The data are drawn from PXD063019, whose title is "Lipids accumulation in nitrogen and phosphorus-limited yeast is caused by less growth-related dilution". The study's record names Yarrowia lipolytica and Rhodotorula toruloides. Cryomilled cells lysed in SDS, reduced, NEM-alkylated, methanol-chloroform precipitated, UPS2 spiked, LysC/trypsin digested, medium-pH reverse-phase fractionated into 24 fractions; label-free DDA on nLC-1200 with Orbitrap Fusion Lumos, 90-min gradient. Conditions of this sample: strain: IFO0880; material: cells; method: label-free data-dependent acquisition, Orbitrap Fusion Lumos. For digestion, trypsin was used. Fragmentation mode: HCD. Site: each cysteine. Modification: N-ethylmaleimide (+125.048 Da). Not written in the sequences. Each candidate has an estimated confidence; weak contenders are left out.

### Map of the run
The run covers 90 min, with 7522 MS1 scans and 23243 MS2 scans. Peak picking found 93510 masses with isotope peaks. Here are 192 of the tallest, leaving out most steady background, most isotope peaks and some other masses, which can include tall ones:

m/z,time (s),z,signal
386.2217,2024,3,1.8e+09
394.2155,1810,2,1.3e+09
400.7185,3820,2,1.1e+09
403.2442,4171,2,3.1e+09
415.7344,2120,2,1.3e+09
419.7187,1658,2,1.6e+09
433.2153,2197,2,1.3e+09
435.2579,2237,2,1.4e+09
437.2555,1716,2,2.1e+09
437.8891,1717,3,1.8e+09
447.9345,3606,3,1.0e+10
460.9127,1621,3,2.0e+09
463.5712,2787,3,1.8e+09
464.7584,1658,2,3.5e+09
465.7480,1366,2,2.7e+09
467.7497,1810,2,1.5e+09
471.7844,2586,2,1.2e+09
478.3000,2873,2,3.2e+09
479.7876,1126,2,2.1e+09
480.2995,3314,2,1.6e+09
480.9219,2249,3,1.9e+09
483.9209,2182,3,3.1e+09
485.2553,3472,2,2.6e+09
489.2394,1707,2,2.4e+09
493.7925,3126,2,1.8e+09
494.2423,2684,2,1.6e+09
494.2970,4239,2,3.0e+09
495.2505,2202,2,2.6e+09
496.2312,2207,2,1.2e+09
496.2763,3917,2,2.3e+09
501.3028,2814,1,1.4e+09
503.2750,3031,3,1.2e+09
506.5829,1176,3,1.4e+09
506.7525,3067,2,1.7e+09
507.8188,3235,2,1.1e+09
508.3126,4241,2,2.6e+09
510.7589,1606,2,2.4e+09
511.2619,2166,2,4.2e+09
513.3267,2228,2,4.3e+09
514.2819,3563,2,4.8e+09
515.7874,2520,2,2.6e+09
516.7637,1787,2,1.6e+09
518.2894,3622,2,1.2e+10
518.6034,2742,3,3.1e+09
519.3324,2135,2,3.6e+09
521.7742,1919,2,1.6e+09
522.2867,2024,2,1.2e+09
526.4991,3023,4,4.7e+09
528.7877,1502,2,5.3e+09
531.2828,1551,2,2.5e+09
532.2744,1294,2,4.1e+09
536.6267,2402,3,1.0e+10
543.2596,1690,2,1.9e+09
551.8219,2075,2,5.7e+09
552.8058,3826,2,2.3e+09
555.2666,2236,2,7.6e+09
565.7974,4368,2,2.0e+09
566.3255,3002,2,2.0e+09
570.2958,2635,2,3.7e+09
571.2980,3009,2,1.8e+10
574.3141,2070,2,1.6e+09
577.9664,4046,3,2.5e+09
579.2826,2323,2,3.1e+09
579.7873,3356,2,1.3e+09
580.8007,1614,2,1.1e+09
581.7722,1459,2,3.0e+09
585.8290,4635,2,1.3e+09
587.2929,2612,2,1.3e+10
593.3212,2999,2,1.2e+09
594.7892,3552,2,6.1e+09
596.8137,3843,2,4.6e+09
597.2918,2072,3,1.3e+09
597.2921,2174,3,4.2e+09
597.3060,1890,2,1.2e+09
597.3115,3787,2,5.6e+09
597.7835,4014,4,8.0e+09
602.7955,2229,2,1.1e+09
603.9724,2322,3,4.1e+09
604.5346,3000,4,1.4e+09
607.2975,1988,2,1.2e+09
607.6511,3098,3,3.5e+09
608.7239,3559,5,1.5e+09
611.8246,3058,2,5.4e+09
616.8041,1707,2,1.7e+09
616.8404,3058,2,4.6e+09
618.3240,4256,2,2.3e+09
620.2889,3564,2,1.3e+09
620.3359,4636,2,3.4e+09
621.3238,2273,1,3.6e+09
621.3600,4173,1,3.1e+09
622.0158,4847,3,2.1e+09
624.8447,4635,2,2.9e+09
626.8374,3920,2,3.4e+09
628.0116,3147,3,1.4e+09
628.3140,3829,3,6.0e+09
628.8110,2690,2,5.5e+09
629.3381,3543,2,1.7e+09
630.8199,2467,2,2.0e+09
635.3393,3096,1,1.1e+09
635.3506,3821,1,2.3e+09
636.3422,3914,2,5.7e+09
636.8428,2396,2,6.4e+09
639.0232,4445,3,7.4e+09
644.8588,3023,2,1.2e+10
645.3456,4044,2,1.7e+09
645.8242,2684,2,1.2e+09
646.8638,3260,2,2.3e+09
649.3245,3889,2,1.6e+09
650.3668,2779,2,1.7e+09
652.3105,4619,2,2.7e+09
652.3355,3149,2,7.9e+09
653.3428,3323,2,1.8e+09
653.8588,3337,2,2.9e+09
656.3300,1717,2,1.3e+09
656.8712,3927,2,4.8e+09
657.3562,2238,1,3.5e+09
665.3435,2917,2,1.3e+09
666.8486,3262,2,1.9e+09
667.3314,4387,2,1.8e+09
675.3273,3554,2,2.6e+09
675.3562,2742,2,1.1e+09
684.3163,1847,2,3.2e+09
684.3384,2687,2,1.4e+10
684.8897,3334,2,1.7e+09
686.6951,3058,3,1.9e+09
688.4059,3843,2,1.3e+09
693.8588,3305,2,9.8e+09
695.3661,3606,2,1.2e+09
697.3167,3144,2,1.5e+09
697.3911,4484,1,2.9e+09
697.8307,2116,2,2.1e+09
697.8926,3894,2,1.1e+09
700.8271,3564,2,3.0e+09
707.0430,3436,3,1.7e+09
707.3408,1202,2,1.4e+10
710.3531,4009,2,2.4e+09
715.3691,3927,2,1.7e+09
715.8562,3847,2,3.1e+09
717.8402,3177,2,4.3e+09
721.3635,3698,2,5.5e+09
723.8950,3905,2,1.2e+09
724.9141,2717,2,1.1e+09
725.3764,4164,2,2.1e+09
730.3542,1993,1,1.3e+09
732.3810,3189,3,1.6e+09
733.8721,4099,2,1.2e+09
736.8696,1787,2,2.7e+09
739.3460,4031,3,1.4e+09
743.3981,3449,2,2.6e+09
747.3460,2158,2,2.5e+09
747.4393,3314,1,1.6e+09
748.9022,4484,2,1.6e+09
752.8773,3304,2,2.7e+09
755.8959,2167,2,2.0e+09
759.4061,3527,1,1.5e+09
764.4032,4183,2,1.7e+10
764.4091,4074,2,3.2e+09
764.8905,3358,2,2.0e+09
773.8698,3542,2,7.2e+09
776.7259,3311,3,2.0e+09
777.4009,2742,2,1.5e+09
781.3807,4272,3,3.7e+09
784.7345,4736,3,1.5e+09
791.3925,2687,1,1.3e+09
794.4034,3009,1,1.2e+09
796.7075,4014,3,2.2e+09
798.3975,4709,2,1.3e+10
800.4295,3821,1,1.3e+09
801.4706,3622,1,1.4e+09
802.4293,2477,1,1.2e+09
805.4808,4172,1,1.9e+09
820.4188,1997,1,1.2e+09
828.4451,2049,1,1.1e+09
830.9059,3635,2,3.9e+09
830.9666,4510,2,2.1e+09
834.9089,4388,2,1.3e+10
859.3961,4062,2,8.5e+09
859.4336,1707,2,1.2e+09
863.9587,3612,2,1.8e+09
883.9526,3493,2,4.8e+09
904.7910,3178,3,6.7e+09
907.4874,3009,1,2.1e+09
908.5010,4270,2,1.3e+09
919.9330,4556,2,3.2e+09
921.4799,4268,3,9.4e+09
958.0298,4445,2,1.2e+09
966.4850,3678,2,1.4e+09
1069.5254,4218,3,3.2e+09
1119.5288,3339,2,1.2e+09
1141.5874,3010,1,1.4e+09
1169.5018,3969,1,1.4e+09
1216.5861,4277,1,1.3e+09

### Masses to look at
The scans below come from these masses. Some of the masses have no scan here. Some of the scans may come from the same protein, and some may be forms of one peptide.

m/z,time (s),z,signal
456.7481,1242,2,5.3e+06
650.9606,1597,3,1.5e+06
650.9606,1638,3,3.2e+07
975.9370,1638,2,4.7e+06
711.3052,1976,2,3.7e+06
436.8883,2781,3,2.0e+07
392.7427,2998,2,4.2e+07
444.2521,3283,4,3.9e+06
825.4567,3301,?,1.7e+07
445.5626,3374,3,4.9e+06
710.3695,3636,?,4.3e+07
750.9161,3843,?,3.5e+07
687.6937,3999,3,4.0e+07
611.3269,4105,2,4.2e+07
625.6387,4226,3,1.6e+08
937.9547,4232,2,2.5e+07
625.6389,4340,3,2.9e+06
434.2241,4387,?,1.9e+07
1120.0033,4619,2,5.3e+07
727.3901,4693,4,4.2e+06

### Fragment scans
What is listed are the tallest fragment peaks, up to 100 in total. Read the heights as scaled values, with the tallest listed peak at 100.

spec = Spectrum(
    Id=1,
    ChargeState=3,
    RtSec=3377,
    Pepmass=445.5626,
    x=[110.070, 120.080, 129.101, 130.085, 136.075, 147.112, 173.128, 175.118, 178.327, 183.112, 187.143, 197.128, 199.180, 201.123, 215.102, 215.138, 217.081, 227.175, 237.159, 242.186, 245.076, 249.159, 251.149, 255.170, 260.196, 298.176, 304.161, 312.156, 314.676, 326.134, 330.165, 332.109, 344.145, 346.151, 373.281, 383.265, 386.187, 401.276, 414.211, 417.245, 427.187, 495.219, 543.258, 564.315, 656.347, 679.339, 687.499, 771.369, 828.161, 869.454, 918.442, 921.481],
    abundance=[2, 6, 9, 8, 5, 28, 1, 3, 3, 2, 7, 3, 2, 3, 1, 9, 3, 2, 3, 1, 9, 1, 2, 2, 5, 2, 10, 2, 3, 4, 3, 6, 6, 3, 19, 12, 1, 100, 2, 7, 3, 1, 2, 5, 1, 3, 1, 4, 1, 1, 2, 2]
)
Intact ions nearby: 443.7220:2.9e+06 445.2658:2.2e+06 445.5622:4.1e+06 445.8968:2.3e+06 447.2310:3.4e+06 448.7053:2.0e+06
Interpreted peaks: 175.118 y1 +R, 304.161 y2 +E, 417.245 y3 +I, 564.315 y4 +F, 679.339 y5 +D, 921.481 y7 +EI, 414.211 b3 +YLH, 543.258 b4 +E, 656.347 b5 +I, 771.369 b6 +D, 386.187 b6^2+, 918.442 b7 +F, 249.159 a2, 110.070 H immonium, 120.080 F immonium, 136.075 Y immonium
Proposed sequence: YLHEIDFIER, 99%
From: Rapamycin-insensitive companion of mTOR, middle domain-domain containing protein (AAT19DRAFT_9893, A0A2T0A184)

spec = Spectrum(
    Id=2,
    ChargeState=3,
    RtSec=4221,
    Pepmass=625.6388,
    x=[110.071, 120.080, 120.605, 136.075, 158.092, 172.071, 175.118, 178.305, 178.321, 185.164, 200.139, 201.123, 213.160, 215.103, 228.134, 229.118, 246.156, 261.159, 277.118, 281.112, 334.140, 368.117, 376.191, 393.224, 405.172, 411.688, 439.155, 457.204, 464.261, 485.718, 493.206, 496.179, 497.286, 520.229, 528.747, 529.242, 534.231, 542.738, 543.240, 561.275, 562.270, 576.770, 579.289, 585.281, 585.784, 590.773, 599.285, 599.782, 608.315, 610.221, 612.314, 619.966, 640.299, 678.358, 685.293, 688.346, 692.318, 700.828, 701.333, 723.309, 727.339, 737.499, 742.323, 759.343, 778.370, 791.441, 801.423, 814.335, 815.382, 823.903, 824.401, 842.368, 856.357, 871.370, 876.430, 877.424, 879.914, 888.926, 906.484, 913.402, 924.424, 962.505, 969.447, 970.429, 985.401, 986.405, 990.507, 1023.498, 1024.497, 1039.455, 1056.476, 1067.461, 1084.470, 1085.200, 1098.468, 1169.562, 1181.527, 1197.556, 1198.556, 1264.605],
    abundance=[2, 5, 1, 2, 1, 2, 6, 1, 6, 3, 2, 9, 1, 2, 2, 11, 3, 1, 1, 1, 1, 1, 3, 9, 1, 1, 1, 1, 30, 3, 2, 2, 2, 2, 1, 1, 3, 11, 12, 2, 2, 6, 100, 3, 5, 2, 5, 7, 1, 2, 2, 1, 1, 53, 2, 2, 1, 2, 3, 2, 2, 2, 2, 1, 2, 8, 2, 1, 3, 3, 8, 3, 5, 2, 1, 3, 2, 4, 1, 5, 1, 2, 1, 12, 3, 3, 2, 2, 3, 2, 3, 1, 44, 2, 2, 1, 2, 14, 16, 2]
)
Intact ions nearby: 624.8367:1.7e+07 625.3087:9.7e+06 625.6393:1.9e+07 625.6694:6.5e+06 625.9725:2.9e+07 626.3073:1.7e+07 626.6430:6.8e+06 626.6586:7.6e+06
Interpreted peaks: 175.118 y1 +R, 246.156 y2 +A, 393.224 y3 +F, 464.261 y4 +A, 579.289 y5 +D, 678.358 y6 +V, 791.441 y7 +L, 962.505 y9 +GN, 700.828 y13^2+, 823.903 y15^2+ +FV, 229.118 b2 +VE, 376.191 b3 +F, 612.314 b5 +VH, 727.339 b6 +D, 842.368 b7 +D, 913.402 b8 +A, 457.204 b8^2+, 970.429 b9 +G, 485.718 b9^2+, 1084.470 b10 +N, 542.738 b10^2+, 1197.556 b11 +L, 599.285 b11^2+, 815.382 b15^2+, 158.092 y1-17, 561.275 y5-18, 562.270 y5-17, 692.318 y13-17^2+, 879.914 y16-17^2+, 534.231 b10-17^2+, 590.773 b11-17^2+, 640.299 b12-17^2+, 201.123 a2, 1056.476 a10, 1169.562 a11, 619.966 parent-17^3+, 172.071 internal GN, 185.164 internal LV-28, 200.139 internal NL-28, 213.160 internal LV, 215.103 internal VD, 228.134 internal NL, 277.118 internal EF, 334.140 internal DAF, 368.117 internal HDD, 439.155 internal HDDA, 110.071 H immonium, 120.080 F immonium, 543.240 b10^2+ iso1, 599.782 b11^2+ iso1, 1198.556 b11 iso1
Proposed sequence: VEFVHDDAGNLVDAFAR, 99%
From: dipeptidyl-peptidase III (FGENESH: predicted gene_18.100, A0A0K3CRE9)

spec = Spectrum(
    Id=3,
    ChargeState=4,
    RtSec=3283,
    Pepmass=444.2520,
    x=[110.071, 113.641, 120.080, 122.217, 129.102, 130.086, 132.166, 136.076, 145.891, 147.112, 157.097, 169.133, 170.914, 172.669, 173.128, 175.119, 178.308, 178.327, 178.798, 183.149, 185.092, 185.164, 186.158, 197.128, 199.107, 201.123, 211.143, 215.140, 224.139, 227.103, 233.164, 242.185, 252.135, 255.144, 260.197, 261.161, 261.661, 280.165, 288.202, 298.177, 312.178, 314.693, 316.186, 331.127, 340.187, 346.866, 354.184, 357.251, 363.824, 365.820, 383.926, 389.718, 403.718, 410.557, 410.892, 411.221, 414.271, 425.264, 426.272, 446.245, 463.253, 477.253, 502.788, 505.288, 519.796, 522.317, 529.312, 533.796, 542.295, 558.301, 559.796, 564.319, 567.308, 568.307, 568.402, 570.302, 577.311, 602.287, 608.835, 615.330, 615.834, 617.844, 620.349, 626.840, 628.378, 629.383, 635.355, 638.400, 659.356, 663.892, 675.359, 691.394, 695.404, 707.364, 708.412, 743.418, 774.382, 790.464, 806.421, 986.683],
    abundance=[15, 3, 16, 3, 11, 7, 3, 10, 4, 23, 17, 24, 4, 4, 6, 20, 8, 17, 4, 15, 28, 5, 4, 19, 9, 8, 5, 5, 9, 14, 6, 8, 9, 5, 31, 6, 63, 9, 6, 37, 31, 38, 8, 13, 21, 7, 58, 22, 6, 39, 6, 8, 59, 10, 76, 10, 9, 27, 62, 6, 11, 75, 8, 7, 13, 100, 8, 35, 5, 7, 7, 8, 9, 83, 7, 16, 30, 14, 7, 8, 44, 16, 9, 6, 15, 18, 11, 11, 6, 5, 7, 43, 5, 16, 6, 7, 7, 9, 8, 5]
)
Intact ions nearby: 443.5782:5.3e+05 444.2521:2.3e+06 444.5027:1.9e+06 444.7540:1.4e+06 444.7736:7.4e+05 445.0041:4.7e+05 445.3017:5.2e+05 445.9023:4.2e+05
Interpreted peaks: 175.119 y1 +R, 312.178 y2 +H, 425.264 y3 +I, 522.317 y4 +P, 261.661 y4^2+, 708.412 y6 +SV, 570.302 b5, 707.364 b6 +H, 354.184 b6^2+, 806.421 b7 +V, 403.718 b7^2+, 477.253 b8^2+ +F, 533.796 b9^2+ +I, 577.311 b10^2+ +S, 626.840 b11^2+ +V, 505.288 y4-17, 691.394 y6-17, 568.307 b10-18^2+, 617.844 b11-18^2+, 169.133 internal VP-28, 173.128 internal IS-28, 183.149 internal PI-28, 197.128 internal VP, 201.123 internal IS, 211.143 internal PI, 233.164 internal FI-28, 261.161 internal FI, 110.071 H immonium, 120.080 F immonium
Proposed sequence: QRDGIHVFISVPIHR, 99%
From: Uncharacterized protein (FGENESH: predicted gene_6.189, A0A0K3CJQ9)

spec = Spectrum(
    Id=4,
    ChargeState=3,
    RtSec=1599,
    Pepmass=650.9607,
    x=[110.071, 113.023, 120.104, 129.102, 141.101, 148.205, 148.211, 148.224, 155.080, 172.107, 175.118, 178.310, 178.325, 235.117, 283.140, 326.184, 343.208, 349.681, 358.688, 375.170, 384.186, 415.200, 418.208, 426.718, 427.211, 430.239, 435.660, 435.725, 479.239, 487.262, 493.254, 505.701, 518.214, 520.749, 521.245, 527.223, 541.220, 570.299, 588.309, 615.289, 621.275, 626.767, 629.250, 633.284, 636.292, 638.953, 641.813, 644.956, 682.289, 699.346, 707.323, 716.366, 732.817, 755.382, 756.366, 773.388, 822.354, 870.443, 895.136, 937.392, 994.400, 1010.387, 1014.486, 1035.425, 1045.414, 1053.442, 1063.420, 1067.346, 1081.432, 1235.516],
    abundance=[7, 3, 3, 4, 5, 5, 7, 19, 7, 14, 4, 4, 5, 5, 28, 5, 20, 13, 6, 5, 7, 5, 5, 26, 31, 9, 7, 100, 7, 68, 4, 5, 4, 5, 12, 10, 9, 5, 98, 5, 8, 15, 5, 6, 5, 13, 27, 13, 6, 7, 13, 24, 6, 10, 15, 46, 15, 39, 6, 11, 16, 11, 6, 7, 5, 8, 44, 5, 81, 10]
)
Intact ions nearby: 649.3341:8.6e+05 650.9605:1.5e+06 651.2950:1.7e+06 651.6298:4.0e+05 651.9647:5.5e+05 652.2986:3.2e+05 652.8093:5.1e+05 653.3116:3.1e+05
Interpreted peaks: 175.118 y1 +R, 343.208 y3 +PA, 172.107 y3^2+, 430.239 y4 +S, 487.262 y5 +G, 588.309 y6 +T, 716.366 y7 +Q, 358.688 y7^2+, 773.388 y8 +G, 870.443 y9 +P, 435.725 y9^2+, 479.239 y10^2+ +S, 1014.486 y11 +G, 283.140 b3 +APN, 384.186 b4 +T, 521.245 b5 +H, 707.323 b6 +W, 822.354 b7 +D, 937.392 b8 +D, 994.400 b9 +G, 1081.432 b10 +S, 541.220 b10^2+, 1235.516 b12 +PG, 682.289 b13^2+ +Q, 732.817 b14^2+ +T, 326.184 y3-17, 570.299 y6-18, 699.346 y7-17, 349.681 y7-18^2+, 755.382 y8-18, 756.366 y8-17, 426.718 y9-18^2+, 427.211 y9-17^2+, 1063.420 b10-18, 141.101 a2, 493.254 a5, 1053.442 a10, 644.956 parent-18^3+, 155.080 internal PG, 636.292 internal PNTHW, 110.071 H immonium
Proposed sequence: APNTHWDDGSPGQTGSPAR, 99%
From: Uncharacterized protein (FGENESH: predicted gene_12.83, A0A0K3CMY3)

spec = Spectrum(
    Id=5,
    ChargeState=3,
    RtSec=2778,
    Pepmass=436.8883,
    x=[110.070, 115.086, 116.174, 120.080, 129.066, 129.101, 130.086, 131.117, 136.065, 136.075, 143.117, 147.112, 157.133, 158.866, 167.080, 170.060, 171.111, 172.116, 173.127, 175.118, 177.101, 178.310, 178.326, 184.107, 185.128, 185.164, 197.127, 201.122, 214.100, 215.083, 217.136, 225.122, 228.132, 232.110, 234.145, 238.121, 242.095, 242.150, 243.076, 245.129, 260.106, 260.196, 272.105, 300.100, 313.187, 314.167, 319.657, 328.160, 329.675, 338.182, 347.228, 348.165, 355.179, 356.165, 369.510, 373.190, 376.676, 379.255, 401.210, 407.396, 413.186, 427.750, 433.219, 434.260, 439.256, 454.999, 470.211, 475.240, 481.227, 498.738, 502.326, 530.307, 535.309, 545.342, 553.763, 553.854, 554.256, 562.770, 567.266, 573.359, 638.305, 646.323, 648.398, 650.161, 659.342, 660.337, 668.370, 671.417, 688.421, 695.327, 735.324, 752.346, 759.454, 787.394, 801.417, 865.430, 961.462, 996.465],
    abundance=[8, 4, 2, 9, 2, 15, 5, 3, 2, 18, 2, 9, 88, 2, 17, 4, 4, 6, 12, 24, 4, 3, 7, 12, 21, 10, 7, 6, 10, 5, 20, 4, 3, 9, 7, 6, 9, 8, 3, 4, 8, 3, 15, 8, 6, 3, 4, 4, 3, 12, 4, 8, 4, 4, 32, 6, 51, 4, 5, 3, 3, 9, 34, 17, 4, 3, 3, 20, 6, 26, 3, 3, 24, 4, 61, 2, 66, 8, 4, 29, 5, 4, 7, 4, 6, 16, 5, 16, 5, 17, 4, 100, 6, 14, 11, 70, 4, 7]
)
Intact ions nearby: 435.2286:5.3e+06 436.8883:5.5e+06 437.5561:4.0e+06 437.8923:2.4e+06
Interpreted peaks: 175.118 y1 +R, 338.182 y2 +Y, 475.240 y3 +H, 238.121 y3^2+, 638.305 y4 +Y, 319.657 y4^2+, 695.327 y5 +G, 348.165 y5^2+, 752.346 y6 +G, 376.676 y6^2+, 865.430 y7 +L, 433.219 y7^2+, 996.465 y8 +M, 498.738 y8^2+, 562.770 y9^2+ +Q, 185.128 b2 +AL, 313.187 b3 +Q, 735.324 y6-17, 554.256 y9-17^2+, 157.133 a2, 143.117 internal LG-28, 171.111 internal LG, 217.136 internal ML-28, 228.132 internal LGG, 232.110 internal QM-28, 242.150 internal LQ, 245.129 internal ML, 260.106 internal QM, 373.190 internal LQM, 110.070 H immonium, 136.075 Y immonium
Proposed sequence: ALQMLGGYHYR, 99%
From: Rapamycin-insensitive companion of mTOR, middle domain-domain containing protein (AAT19DRAFT_9893, A0A2T0A184)

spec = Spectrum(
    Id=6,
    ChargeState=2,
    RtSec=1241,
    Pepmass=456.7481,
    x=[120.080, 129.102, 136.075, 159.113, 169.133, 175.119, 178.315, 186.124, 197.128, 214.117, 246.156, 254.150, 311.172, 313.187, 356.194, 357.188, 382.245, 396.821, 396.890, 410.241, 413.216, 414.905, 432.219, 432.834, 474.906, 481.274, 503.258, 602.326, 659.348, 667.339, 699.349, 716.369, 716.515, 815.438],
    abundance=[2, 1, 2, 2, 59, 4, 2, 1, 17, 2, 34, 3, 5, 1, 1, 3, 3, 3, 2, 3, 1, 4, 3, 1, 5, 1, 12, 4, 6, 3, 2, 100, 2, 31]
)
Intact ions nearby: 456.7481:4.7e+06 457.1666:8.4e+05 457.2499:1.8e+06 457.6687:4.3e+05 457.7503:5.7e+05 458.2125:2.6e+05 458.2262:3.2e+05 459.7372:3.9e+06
Interpreted peaks: 175.119 y1 +R, 246.156 y2 +A, 432.219 y4 +AD, 503.258 y5 +A, 602.326 y6 +V, 659.348 y7 +G, 716.369 y8 +G, 815.438 y9 +V, 197.128 b2 +PV, 254.150 b3 +G, 311.172 b4 +G, 410.241 b5 +V, 481.274 b6 +A, 667.339 b8 +AD, 699.349 y8-17, 169.133 a2, 382.245 a5, 214.117 internal VGG, 313.187 internal VGGV
Proposed sequence: PVGGVAADAR, 99%
From: Uncharacterized protein (FGENESH: predicted gene_12.83, A0A0K3CMY3)

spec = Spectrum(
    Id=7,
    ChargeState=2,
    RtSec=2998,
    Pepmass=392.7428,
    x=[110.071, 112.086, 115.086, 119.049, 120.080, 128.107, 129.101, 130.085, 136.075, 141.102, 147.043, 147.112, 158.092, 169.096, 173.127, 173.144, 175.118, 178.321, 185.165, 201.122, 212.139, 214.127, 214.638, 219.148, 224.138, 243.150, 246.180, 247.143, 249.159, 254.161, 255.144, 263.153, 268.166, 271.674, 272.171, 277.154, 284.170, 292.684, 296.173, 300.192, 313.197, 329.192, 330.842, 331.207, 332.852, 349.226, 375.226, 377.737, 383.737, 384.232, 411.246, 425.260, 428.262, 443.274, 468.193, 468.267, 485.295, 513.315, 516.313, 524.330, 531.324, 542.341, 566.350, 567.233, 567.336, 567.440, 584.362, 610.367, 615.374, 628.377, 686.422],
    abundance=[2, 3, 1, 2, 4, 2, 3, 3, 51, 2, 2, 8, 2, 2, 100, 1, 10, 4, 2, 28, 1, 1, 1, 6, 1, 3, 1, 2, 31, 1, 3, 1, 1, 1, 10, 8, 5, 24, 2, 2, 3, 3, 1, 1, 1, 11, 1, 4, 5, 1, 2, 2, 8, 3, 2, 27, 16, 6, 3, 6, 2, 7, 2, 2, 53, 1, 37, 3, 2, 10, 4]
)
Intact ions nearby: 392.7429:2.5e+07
Interpreted peaks: 175.118 y1 +R, 272.171 y2 +P, 485.295 y4 +GR, 243.150 y4^2+, 584.362 y5 +V, 292.684 y5^2+, 349.226 y6^2+ +I, 201.122 b2 +SI, 300.192 b3 +V, 513.315 b5 +GR, 610.367 b6 +P, 158.092 y1-17, 254.161 y2-18, 255.144 y2-17, 411.246 y3-17, 468.267 y4-17, 567.336 y5-17, 284.170 y5-17^2+, 173.127 a2, 383.737 parent-18^2+, 384.232 parent-17^2+, 214.127 internal GR, 313.197 internal VGR, 112.086 R-17 immonium
Proposed sequence: SIVGRPR, 45%
From: Actin (ACT1, A0A061B6H5), if the peptide is right

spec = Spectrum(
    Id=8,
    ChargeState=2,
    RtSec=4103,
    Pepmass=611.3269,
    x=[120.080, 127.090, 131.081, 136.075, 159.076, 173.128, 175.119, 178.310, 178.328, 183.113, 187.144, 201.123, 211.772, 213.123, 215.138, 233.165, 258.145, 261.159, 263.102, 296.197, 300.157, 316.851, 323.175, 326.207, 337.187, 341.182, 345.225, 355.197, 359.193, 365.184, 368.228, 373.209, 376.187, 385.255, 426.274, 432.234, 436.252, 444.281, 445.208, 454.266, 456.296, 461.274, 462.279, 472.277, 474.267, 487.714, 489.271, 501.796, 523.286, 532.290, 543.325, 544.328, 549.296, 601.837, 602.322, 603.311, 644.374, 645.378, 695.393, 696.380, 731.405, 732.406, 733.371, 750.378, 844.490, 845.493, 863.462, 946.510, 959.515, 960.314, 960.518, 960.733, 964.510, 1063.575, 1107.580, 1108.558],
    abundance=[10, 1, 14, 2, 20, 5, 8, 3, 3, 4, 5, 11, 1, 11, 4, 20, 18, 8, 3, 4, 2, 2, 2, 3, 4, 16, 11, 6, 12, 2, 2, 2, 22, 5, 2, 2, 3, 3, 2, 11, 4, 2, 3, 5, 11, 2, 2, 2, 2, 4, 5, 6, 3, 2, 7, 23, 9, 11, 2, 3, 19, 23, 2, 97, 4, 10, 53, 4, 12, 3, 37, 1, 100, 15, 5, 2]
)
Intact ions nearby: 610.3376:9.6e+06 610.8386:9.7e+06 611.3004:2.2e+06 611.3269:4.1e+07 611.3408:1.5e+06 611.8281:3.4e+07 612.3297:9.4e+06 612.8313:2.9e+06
Interpreted peaks: 175.119 y1 +R, 345.225 y3 +GL, 474.267 y4 +E, 603.311 y5 +E, 750.378 y6 +F, 863.462 y7 +L, 432.234 y7^2+, 964.510 y8 +T, 1063.575 y9 +V, 532.290 y9^2+, 159.076 b2 +SA, 258.145 b3 +V, 359.193 b4 +T, 472.277 b5 +L, 523.286 y9-18^2+, 341.182 b4-18, 454.266 b5-18, 131.081 a2, 444.281 a5, 602.322 parent-18^2+, 173.128 internal VT-28, 183.113 internal VT-18, 187.144 internal TL-28, 201.123 internal VT, 215.138 internal TL, 300.157 internal EGL, 461.274 internal VTLF, 120.080 F immonium
Proposed sequence: SAVTLFEEGLR, 99%
From: Proteophosphoglycan 5 (AAT19DRAFT_13999, A0A2T0AAE3)
Another precursor seems to contribute: LFDLSTSAPLR/2 at m/z 610.34, with 261.159 b2, 376.187 b3, 385.255 y3, 456.296 y4, 489.271 b4, 543.325 y5, 644.374 y6, 731.405 y7, 844.490 y8, 959.515 y9

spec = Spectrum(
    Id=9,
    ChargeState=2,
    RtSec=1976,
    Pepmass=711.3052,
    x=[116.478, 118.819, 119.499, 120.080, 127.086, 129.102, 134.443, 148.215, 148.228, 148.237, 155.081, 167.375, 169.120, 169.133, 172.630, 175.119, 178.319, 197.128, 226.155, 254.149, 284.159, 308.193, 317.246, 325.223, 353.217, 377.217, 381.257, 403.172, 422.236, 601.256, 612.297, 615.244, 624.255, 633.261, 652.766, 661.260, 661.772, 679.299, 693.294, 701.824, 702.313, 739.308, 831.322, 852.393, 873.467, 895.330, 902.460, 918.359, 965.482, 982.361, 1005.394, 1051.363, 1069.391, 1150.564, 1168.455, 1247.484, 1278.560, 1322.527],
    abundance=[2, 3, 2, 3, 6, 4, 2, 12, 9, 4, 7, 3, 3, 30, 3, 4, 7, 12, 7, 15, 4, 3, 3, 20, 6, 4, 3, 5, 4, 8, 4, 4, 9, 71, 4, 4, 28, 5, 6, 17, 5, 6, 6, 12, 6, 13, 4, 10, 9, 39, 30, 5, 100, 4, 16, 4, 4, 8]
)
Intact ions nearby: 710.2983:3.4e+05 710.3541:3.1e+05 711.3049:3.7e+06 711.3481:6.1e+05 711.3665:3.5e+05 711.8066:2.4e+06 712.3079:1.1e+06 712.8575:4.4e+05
Interpreted peaks: 175.119 y1 +R, 403.172 y2 +C, 661.260 y4 +EE, 895.330 y6 +SM(+15.99), 982.361 y7 +S, 1069.391 y8 +S, 1168.455 y9 +V, 633.261 y10^2+ +P, 1322.527 y11 +G, 661.772 y11^2+, 254.149 b3 +VGP, 353.217 b4 +V, 1247.484 b11, 918.359 y7-64, 1005.394 y8-64, 601.256 y10-64^2+, 624.255 y10-18^2+, 652.766 y11-18^2+, 422.236 b5-18, 129.102 a2, 226.155 a3, 325.223 a4, 127.086 internal GP-28, 155.081 internal GP, 169.133 internal PV-28, 197.128 internal PV, 284.159 internal PVS
Proposed sequence: VGPVSSSM(+15.99)EECR, 99%
From: dipeptidyl-peptidase III (FGENESH: predicted gene_18.100, A0A0K3CRE9)

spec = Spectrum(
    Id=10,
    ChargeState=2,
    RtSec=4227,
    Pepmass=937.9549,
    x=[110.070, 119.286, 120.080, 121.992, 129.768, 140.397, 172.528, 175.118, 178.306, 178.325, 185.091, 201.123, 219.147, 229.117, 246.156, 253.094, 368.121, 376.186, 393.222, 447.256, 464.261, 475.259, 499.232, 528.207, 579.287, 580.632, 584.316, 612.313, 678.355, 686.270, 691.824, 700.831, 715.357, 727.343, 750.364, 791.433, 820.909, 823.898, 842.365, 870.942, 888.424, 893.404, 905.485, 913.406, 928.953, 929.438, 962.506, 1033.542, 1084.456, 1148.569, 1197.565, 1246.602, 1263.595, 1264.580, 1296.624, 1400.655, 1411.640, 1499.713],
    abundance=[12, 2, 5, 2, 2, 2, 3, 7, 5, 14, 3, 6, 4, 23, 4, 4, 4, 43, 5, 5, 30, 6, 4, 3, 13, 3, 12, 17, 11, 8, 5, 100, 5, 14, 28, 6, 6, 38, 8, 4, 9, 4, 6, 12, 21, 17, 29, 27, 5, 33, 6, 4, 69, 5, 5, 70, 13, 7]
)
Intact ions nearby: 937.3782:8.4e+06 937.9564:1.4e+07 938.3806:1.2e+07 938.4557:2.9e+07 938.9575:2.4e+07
The same neutral mass as scan 2, at another charge and at about the same time. Shared peaks include that scan's y3, y4, y5, y6, y7, y9, y13^2+ and y15^2+.
Interpreted peaks: 175.118 y1 +R, 246.156 y2 +A, 393.222 y3 +F, 464.261 y4 +A, 579.287 y5 +D, 678.355 y6 +V, 791.433 y7 +L, 905.485 y8 +N, 962.506 y9 +G, 1033.542 y10 +A, 1148.569 y11 +D, 1263.595 y12 +D, 1400.655 y13 +H, 700.831 y13^2+, 1499.713 y14 +V, 750.364 y14^2+, 823.898 y15^2+ +F, 888.424 y16^2+ +E, 229.117 b2 +VE, 376.186 b3 +F, 475.259 b4 +V, 612.313 b5 +H, 727.343 b6 +D, 842.365 b7 +D, 913.406 b8 +A, 1084.456 b10 +GN, 1197.565 b11 +L, 1296.624 b12 +V, 1411.640 b13 +D, 691.824 y13-18^2+, 201.123 a2, 447.256 a4, 584.316 a5, 928.953 parent-18^2+, 929.438 parent-17^2+, 253.094 internal HD, 368.121 internal HDD, 499.232 internal FVHD, 110.070 H immonium, 120.080 F immonium
Proposed sequence: VEFVHDDAGNLVDAFAR, 99%
From: dipeptidyl-peptidase III (FGENESH: predicted gene_18.100, A0A0K3CRE9)

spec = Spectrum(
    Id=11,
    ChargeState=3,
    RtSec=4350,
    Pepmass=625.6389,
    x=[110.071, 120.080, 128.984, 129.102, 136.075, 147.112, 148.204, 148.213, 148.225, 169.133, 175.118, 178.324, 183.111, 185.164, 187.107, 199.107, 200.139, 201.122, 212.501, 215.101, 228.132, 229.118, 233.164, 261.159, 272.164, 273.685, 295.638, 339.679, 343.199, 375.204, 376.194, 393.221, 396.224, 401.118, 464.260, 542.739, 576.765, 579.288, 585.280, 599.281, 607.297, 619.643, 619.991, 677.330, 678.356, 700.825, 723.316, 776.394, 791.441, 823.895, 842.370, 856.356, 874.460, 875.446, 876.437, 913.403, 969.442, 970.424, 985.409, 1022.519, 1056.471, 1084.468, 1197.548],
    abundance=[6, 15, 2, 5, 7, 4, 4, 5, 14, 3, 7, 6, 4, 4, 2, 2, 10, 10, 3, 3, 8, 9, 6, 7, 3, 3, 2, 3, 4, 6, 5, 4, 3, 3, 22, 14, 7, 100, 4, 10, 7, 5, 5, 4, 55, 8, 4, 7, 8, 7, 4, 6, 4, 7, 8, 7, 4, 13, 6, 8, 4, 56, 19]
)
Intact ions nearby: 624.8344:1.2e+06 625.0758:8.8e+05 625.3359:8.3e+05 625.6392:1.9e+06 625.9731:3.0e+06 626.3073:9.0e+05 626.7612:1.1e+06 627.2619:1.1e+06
Same precursor as scan 2, but 2 min later. Shared peaks include scan 2's y1, y3, y4, y5, y6, y7, y13^2+ and y15^2+.
Interpreted peaks: 175.118 y1 +R, 393.221 y3 +FA, 464.260 y4 +A, 579.288 y5 +D, 678.356 y6 +V, 339.679 y6^2+, 791.441 y7 +L, 396.224 y7^2+, 700.825 y13^2+, 823.895 y15^2+ +FV, 229.118 b2 +VE, 842.370 b7, 913.403 b8 +A, 970.424 b9 +G, 1084.468 b10 +N, 542.739 b10^2+, 1197.548 b11 +L, 599.281 b11^2+, 201.122 a2, 1056.471 a10, 619.643 parent-18^3+, 187.107 internal VD-28, 200.139 internal NL-28, 215.101 internal VD, 228.132 internal NL, 110.071 H immonium, 120.080 F immonium
Proposed sequence: VEFVHDDAGNLVDAFAR, 99%
From: dipeptidyl-peptidase III (FGENESH: predicted gene_18.100, A0A0K3CRE9)

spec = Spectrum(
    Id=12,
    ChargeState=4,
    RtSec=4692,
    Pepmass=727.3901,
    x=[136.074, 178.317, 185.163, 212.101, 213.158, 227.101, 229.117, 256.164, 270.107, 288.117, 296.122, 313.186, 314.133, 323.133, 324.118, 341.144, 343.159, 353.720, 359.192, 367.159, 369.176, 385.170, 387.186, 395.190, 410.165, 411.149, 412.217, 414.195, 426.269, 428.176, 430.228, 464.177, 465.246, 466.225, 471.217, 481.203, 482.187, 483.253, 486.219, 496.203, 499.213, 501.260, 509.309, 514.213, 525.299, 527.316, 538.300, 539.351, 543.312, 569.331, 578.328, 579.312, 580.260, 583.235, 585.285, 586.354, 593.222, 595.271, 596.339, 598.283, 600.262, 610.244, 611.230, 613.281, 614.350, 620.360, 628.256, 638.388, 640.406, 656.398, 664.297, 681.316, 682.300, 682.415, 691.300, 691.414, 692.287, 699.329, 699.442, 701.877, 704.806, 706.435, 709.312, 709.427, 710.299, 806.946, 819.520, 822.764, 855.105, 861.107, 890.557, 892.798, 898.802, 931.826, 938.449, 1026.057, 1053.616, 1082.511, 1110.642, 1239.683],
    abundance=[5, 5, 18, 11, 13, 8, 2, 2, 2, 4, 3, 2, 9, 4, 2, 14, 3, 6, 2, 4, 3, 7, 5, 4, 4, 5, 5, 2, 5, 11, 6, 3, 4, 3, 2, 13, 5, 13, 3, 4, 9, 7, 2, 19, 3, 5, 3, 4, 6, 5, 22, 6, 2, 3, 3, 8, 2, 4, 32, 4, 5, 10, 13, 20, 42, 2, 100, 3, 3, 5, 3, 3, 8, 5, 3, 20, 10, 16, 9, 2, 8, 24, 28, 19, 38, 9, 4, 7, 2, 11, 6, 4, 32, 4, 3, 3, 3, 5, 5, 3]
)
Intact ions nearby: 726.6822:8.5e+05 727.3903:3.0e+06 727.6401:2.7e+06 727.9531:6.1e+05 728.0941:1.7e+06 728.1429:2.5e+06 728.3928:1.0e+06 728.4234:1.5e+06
Interpreted peaks: 706.435 y6, 353.720 y6^2+, 819.520 y7 +L, 890.557 y8 +A, 1053.616 y9 +Y, 527.316 y9^2+, 1110.642 y10 +G, 1239.683 y11 +E, 701.877 y12^2+ +Y, 806.946 y14^2+ +PI, 538.300 y14^3+, 1026.057 y18^2+, 822.764 y23^3+, 861.107 y24^3+ +D, 898.802 y25^3+ +L, 931.826 y26^3+ +V, 213.158 b2 +IV, 185.163 a2, 136.074 Y immonium
Proposed sequence: IVLDSGDGVTHTVPIYEGYALPHAILR, 99%
From: Actin (ACT1, A0A061B6H5)

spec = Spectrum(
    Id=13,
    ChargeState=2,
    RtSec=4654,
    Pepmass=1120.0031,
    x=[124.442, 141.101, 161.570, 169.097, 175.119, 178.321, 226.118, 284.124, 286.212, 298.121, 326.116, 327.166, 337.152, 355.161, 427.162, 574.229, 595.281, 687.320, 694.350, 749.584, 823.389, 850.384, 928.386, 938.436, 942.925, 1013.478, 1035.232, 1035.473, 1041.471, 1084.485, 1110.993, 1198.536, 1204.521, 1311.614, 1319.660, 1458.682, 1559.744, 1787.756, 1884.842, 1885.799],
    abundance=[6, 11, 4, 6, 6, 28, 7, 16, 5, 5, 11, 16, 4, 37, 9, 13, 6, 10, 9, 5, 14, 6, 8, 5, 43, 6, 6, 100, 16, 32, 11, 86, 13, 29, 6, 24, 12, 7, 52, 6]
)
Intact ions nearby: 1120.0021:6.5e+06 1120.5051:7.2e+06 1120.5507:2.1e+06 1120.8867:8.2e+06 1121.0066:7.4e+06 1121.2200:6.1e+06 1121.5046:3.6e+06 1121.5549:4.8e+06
Interpreted peaks: 175.119 y1 +R, 595.281 y4 +EQY, 694.350 y5 +V, 823.389 y6 +E, 1035.473 y8 +PD, 1198.536 y9 +Y, 1311.614 y10 +I, 1458.682 y11 +F, 1559.744 y12 +T, 1884.842 y14 +PC, 942.925 y14^2+, 1084.485 y17^2+ +PGE, 169.097 b2 +AP, 226.118 b3 +G, 355.161 b4 +E, 928.386 b8, 1041.471 b9 +I, 1204.521 b10 +Y, 337.152 b4-18, 141.101 a2, 327.166 a4, 1013.478 a9, 1110.993 parent-18^2+, 284.124 internal PGE, 298.121 internal PC-28, 326.116 internal PC, 427.162 internal PCT, 574.229 internal PCTF, 687.320 internal PCTFI, 850.384 internal PCTFIY
Proposed sequence: APGEPCTFIYPDEVEQYR, 99%
From: dipeptidyl-peptidase III (FGENESH: predicted gene_18.100, A0A0K3CRE9)

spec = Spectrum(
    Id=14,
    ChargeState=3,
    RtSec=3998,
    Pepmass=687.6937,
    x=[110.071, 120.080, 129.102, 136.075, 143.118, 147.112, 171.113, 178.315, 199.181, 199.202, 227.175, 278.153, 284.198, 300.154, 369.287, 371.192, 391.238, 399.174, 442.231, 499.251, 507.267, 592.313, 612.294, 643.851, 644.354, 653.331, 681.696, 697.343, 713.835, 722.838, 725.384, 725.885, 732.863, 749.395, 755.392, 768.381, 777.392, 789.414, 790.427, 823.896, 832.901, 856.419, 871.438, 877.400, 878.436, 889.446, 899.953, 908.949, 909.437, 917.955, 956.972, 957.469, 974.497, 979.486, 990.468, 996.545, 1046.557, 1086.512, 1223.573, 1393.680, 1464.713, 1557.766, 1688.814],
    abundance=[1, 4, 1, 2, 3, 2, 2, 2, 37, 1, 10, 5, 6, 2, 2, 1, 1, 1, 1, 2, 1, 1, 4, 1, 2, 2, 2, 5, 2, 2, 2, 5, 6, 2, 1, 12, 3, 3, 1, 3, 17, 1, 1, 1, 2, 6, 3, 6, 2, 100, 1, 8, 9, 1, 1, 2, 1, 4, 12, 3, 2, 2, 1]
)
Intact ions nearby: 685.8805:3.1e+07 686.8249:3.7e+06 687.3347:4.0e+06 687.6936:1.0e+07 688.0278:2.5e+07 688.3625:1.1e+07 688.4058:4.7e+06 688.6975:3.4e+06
Interpreted peaks: 147.112 y1 +K, 278.153 y2 +M, 391.238 y3 +I, 592.313 y5 +NS, 856.419 y7 +TY, 957.469 y8 +T, 1086.512 y9 +E, 1223.573 y10 +H, 612.294 y10^2+, 1393.680 y12 +GI, 697.343 y12^2+, 1464.713 y13 +A, 732.863 y13^2+, 768.381 y14^2+ +A, 832.901 y15^2+ +E, 889.446 y16^2+ +L, 917.955 y17^2+ +G, 974.497 y18^2+ +I, 227.175 b2 +LI, 284.198 b3 +G, 129.102 y1-18, 823.896 y15-18^2+, 908.949 y17-18^2+, 909.437 y17-17^2+, 199.181 a2, 681.696 parent-18^3+, 143.118 internal IG-28, 171.113 internal IG, 300.154 internal GLE, 371.192 internal GLEA, 110.071 H immonium, 136.075 Y immonium
Proposed sequence: LIGLEAAGIHETTYNSIMK, 99%
From: Actin (ACT1, A0A061B6H5)

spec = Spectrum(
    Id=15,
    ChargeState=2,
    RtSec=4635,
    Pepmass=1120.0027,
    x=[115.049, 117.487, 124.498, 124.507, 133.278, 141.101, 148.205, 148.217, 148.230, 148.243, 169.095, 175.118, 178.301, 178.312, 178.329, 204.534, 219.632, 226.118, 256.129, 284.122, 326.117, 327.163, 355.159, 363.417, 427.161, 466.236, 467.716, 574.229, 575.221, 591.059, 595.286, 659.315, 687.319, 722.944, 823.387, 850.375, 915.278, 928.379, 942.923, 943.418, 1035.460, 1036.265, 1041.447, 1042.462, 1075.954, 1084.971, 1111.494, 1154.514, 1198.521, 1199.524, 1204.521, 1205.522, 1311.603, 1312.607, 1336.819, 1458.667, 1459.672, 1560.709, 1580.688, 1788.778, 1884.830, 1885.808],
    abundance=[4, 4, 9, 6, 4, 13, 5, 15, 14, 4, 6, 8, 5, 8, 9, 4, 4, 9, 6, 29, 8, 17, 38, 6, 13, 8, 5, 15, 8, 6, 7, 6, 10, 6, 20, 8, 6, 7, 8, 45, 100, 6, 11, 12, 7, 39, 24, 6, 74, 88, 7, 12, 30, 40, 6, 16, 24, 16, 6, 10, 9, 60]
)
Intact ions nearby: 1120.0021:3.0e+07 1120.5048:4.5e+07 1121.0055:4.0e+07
Same precursor as scan 13 and at about the same time. The peaks in common include that scan's y4, y6, y8, y9, y10, y11, y14 and y14^2+.
Interpreted peaks: 175.118 y1 +R, 466.236 y3 +QY, 595.286 y4 +E, 823.387 y6 +EV, 1035.460 y8 +PD, 1198.521 y9 +Y, 1311.603 y10 +I, 1458.667 y11 +F, 1884.830 y14 +PCT, 942.923 y14^2+, 169.095 b2 +AP, 226.118 b3 +G, 355.159 b4 +E, 928.379 b8, 1041.447 b9 +I, 1204.521 b10 +Y, 1075.954 y17-17^2+, 141.101 a2, 327.163 a4, 1111.494 parent-17^2+, 284.122 internal PGE, 427.161 internal PCT, 574.229 internal PCTF, 850.375 internal PCTFIY, 1199.524 y9 iso1, 1312.607 y10 iso1, 1459.672 y11 iso1
Proposed sequence: APGEPCTFIYPDEVEQYR, 99%
From: dipeptidyl-peptidase III (FGENESH: predicted gene_18.100, A0A0K3CRE9)

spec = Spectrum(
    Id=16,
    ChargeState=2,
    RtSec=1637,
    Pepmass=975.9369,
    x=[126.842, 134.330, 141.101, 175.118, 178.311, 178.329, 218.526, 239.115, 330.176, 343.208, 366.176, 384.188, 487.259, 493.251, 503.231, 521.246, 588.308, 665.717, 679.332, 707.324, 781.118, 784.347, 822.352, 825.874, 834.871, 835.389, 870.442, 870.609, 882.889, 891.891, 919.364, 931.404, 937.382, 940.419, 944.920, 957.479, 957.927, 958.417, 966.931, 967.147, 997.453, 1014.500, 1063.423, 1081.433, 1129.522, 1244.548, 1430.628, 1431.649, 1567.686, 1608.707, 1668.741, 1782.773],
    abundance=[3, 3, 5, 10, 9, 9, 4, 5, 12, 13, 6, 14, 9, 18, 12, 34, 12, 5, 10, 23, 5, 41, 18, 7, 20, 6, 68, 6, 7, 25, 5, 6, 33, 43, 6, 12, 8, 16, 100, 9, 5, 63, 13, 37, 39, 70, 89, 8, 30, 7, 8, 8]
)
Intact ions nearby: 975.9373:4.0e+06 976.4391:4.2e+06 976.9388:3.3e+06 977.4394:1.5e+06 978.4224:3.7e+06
Same neutral mass as scan 4, in a different charge state. Recurring here: that scan's b8, b10, y1, y3, y5, y6, y9 and y11.
Interpreted peaks: 175.118 y1 +R, 343.208 y3 +PA, 487.259 y5 +GS, 588.308 y6 +T, 870.442 y9 +PGQ, 957.479 y10 +S, 1014.500 y11 +G, 1129.522 y12 +D, 1244.548 y13 +D, 1430.628 y14 +W, 1567.686 y15 +H, 784.347 y15^2+, 1668.741 y16 +T, 834.871 y16^2+, 1782.773 y17 +N, 891.891 y17^2+, 940.419 y18^2+ +P, 384.188 b4, 521.246 b5 +H, 707.324 b6 +W, 822.352 b7 +D, 937.382 b8 +D, 1081.433 b10 +GS, 882.889 y17-18^2+, 366.176 b4-18, 503.231 b5-18, 919.364 b8-18, 1063.423 b10-18, 141.101 a2, 493.251 a5, 679.332 a6, 966.931 parent-18^2+, 239.115 internal TH
Proposed sequence: APNTHWDDGSPGQTGSPAR, 99%
From: Uncharacterized protein (FGENESH: predicted gene_12.83, A0A0K3CMY3)

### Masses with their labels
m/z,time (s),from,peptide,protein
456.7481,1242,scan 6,PVGGVAADAR,Uncharacterized protein (A0A0K3CMY3)
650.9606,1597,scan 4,APNTHWDDGSPGQTGSPAR,Uncharacterized protein (A0A0K3CMY3)
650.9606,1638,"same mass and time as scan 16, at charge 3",APNTHWDDGSPGQTGSPAR,Uncharacterized protein (A0A0K3CMY3)
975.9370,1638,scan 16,APNTHWDDGSPGQTGSPAR,Uncharacterized protein (A0A0K3CMY3)
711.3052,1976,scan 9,VGPVSSSM(+15.99)EECR,dipeptidyl-peptidase III (A0A0K3CRE9)
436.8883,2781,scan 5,ALQMLGGYHYR,"Rapamycin-insensitive companion of mTOR, middle domain-domain containing protein (A0A2T0A184)"
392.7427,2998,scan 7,SIVGRPR (only a guess),"ACT1, if the peptide is right"
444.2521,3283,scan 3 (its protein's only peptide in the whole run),QRDGIHVFISVPIHR,Uncharacterized protein (A0A0K3CJQ9) (rests on one peptide)
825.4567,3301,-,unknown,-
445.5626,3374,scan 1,YLHEIDFIER,"Rapamycin-insensitive companion of mTOR, middle domain-domain containing protein (A0A2T0A184)"
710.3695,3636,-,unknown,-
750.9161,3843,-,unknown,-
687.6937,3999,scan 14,LIGLEAAGIHETTYNSIMK,ACT1
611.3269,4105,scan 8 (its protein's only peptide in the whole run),SAVTLFEEGLR,Proteophosphoglycan 5 (A0A2T0AAE3) (rests on one peptide)
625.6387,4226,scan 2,VEFVHDDAGNLVDAFAR,dipeptidyl-peptidase III (A0A0K3CRE9)
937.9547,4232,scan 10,VEFVHDDAGNLVDAFAR,dipeptidyl-peptidase III (A0A0K3CRE9)
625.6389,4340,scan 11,VEFVHDDAGNLVDAFAR,dipeptidyl-peptidase III (A0A0K3CRE9)
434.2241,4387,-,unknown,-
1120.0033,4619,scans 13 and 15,APGEPCTFIYPDEVEQYR,dipeptidyl-peptidase III (A0A0K3CRE9)
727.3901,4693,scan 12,IVLDSGDGVTHTVPIYEGYALPHAILR,ACT1

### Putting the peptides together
- Scans 1 and 5: 2 peptides of Rapamycin-insensitive companion of mTOR, middle domain-domain containing protein (AAT19DRAFT_9893, A0A2T0A184). These scans cover residues 965-974 and 1222-1232 of its 1360 residues.
- Scans 2, 9, 10, 11, 13 and 15: 3 peptides of dipeptidyl-peptidase III (FGENESH: predicted gene_18.100, A0A0K3CRE9). These scans cover residues 505-522, 585-596 and 674-690 of its 790 residues.
- Scans 4, 6 and 16: 2 peptides of Uncharacterized protein (FGENESH: predicted gene_12.83, A0A0K3CMY3). These scans cover residues 165-174 and 320-338 of its 565 residues.
- Scans 12 and 14: 2 peptides of Actin (ACT1, A0A061B6H5). These scans cover residues 151-177 and 266-284 of its 375 residues. Scan 7 may belong here too.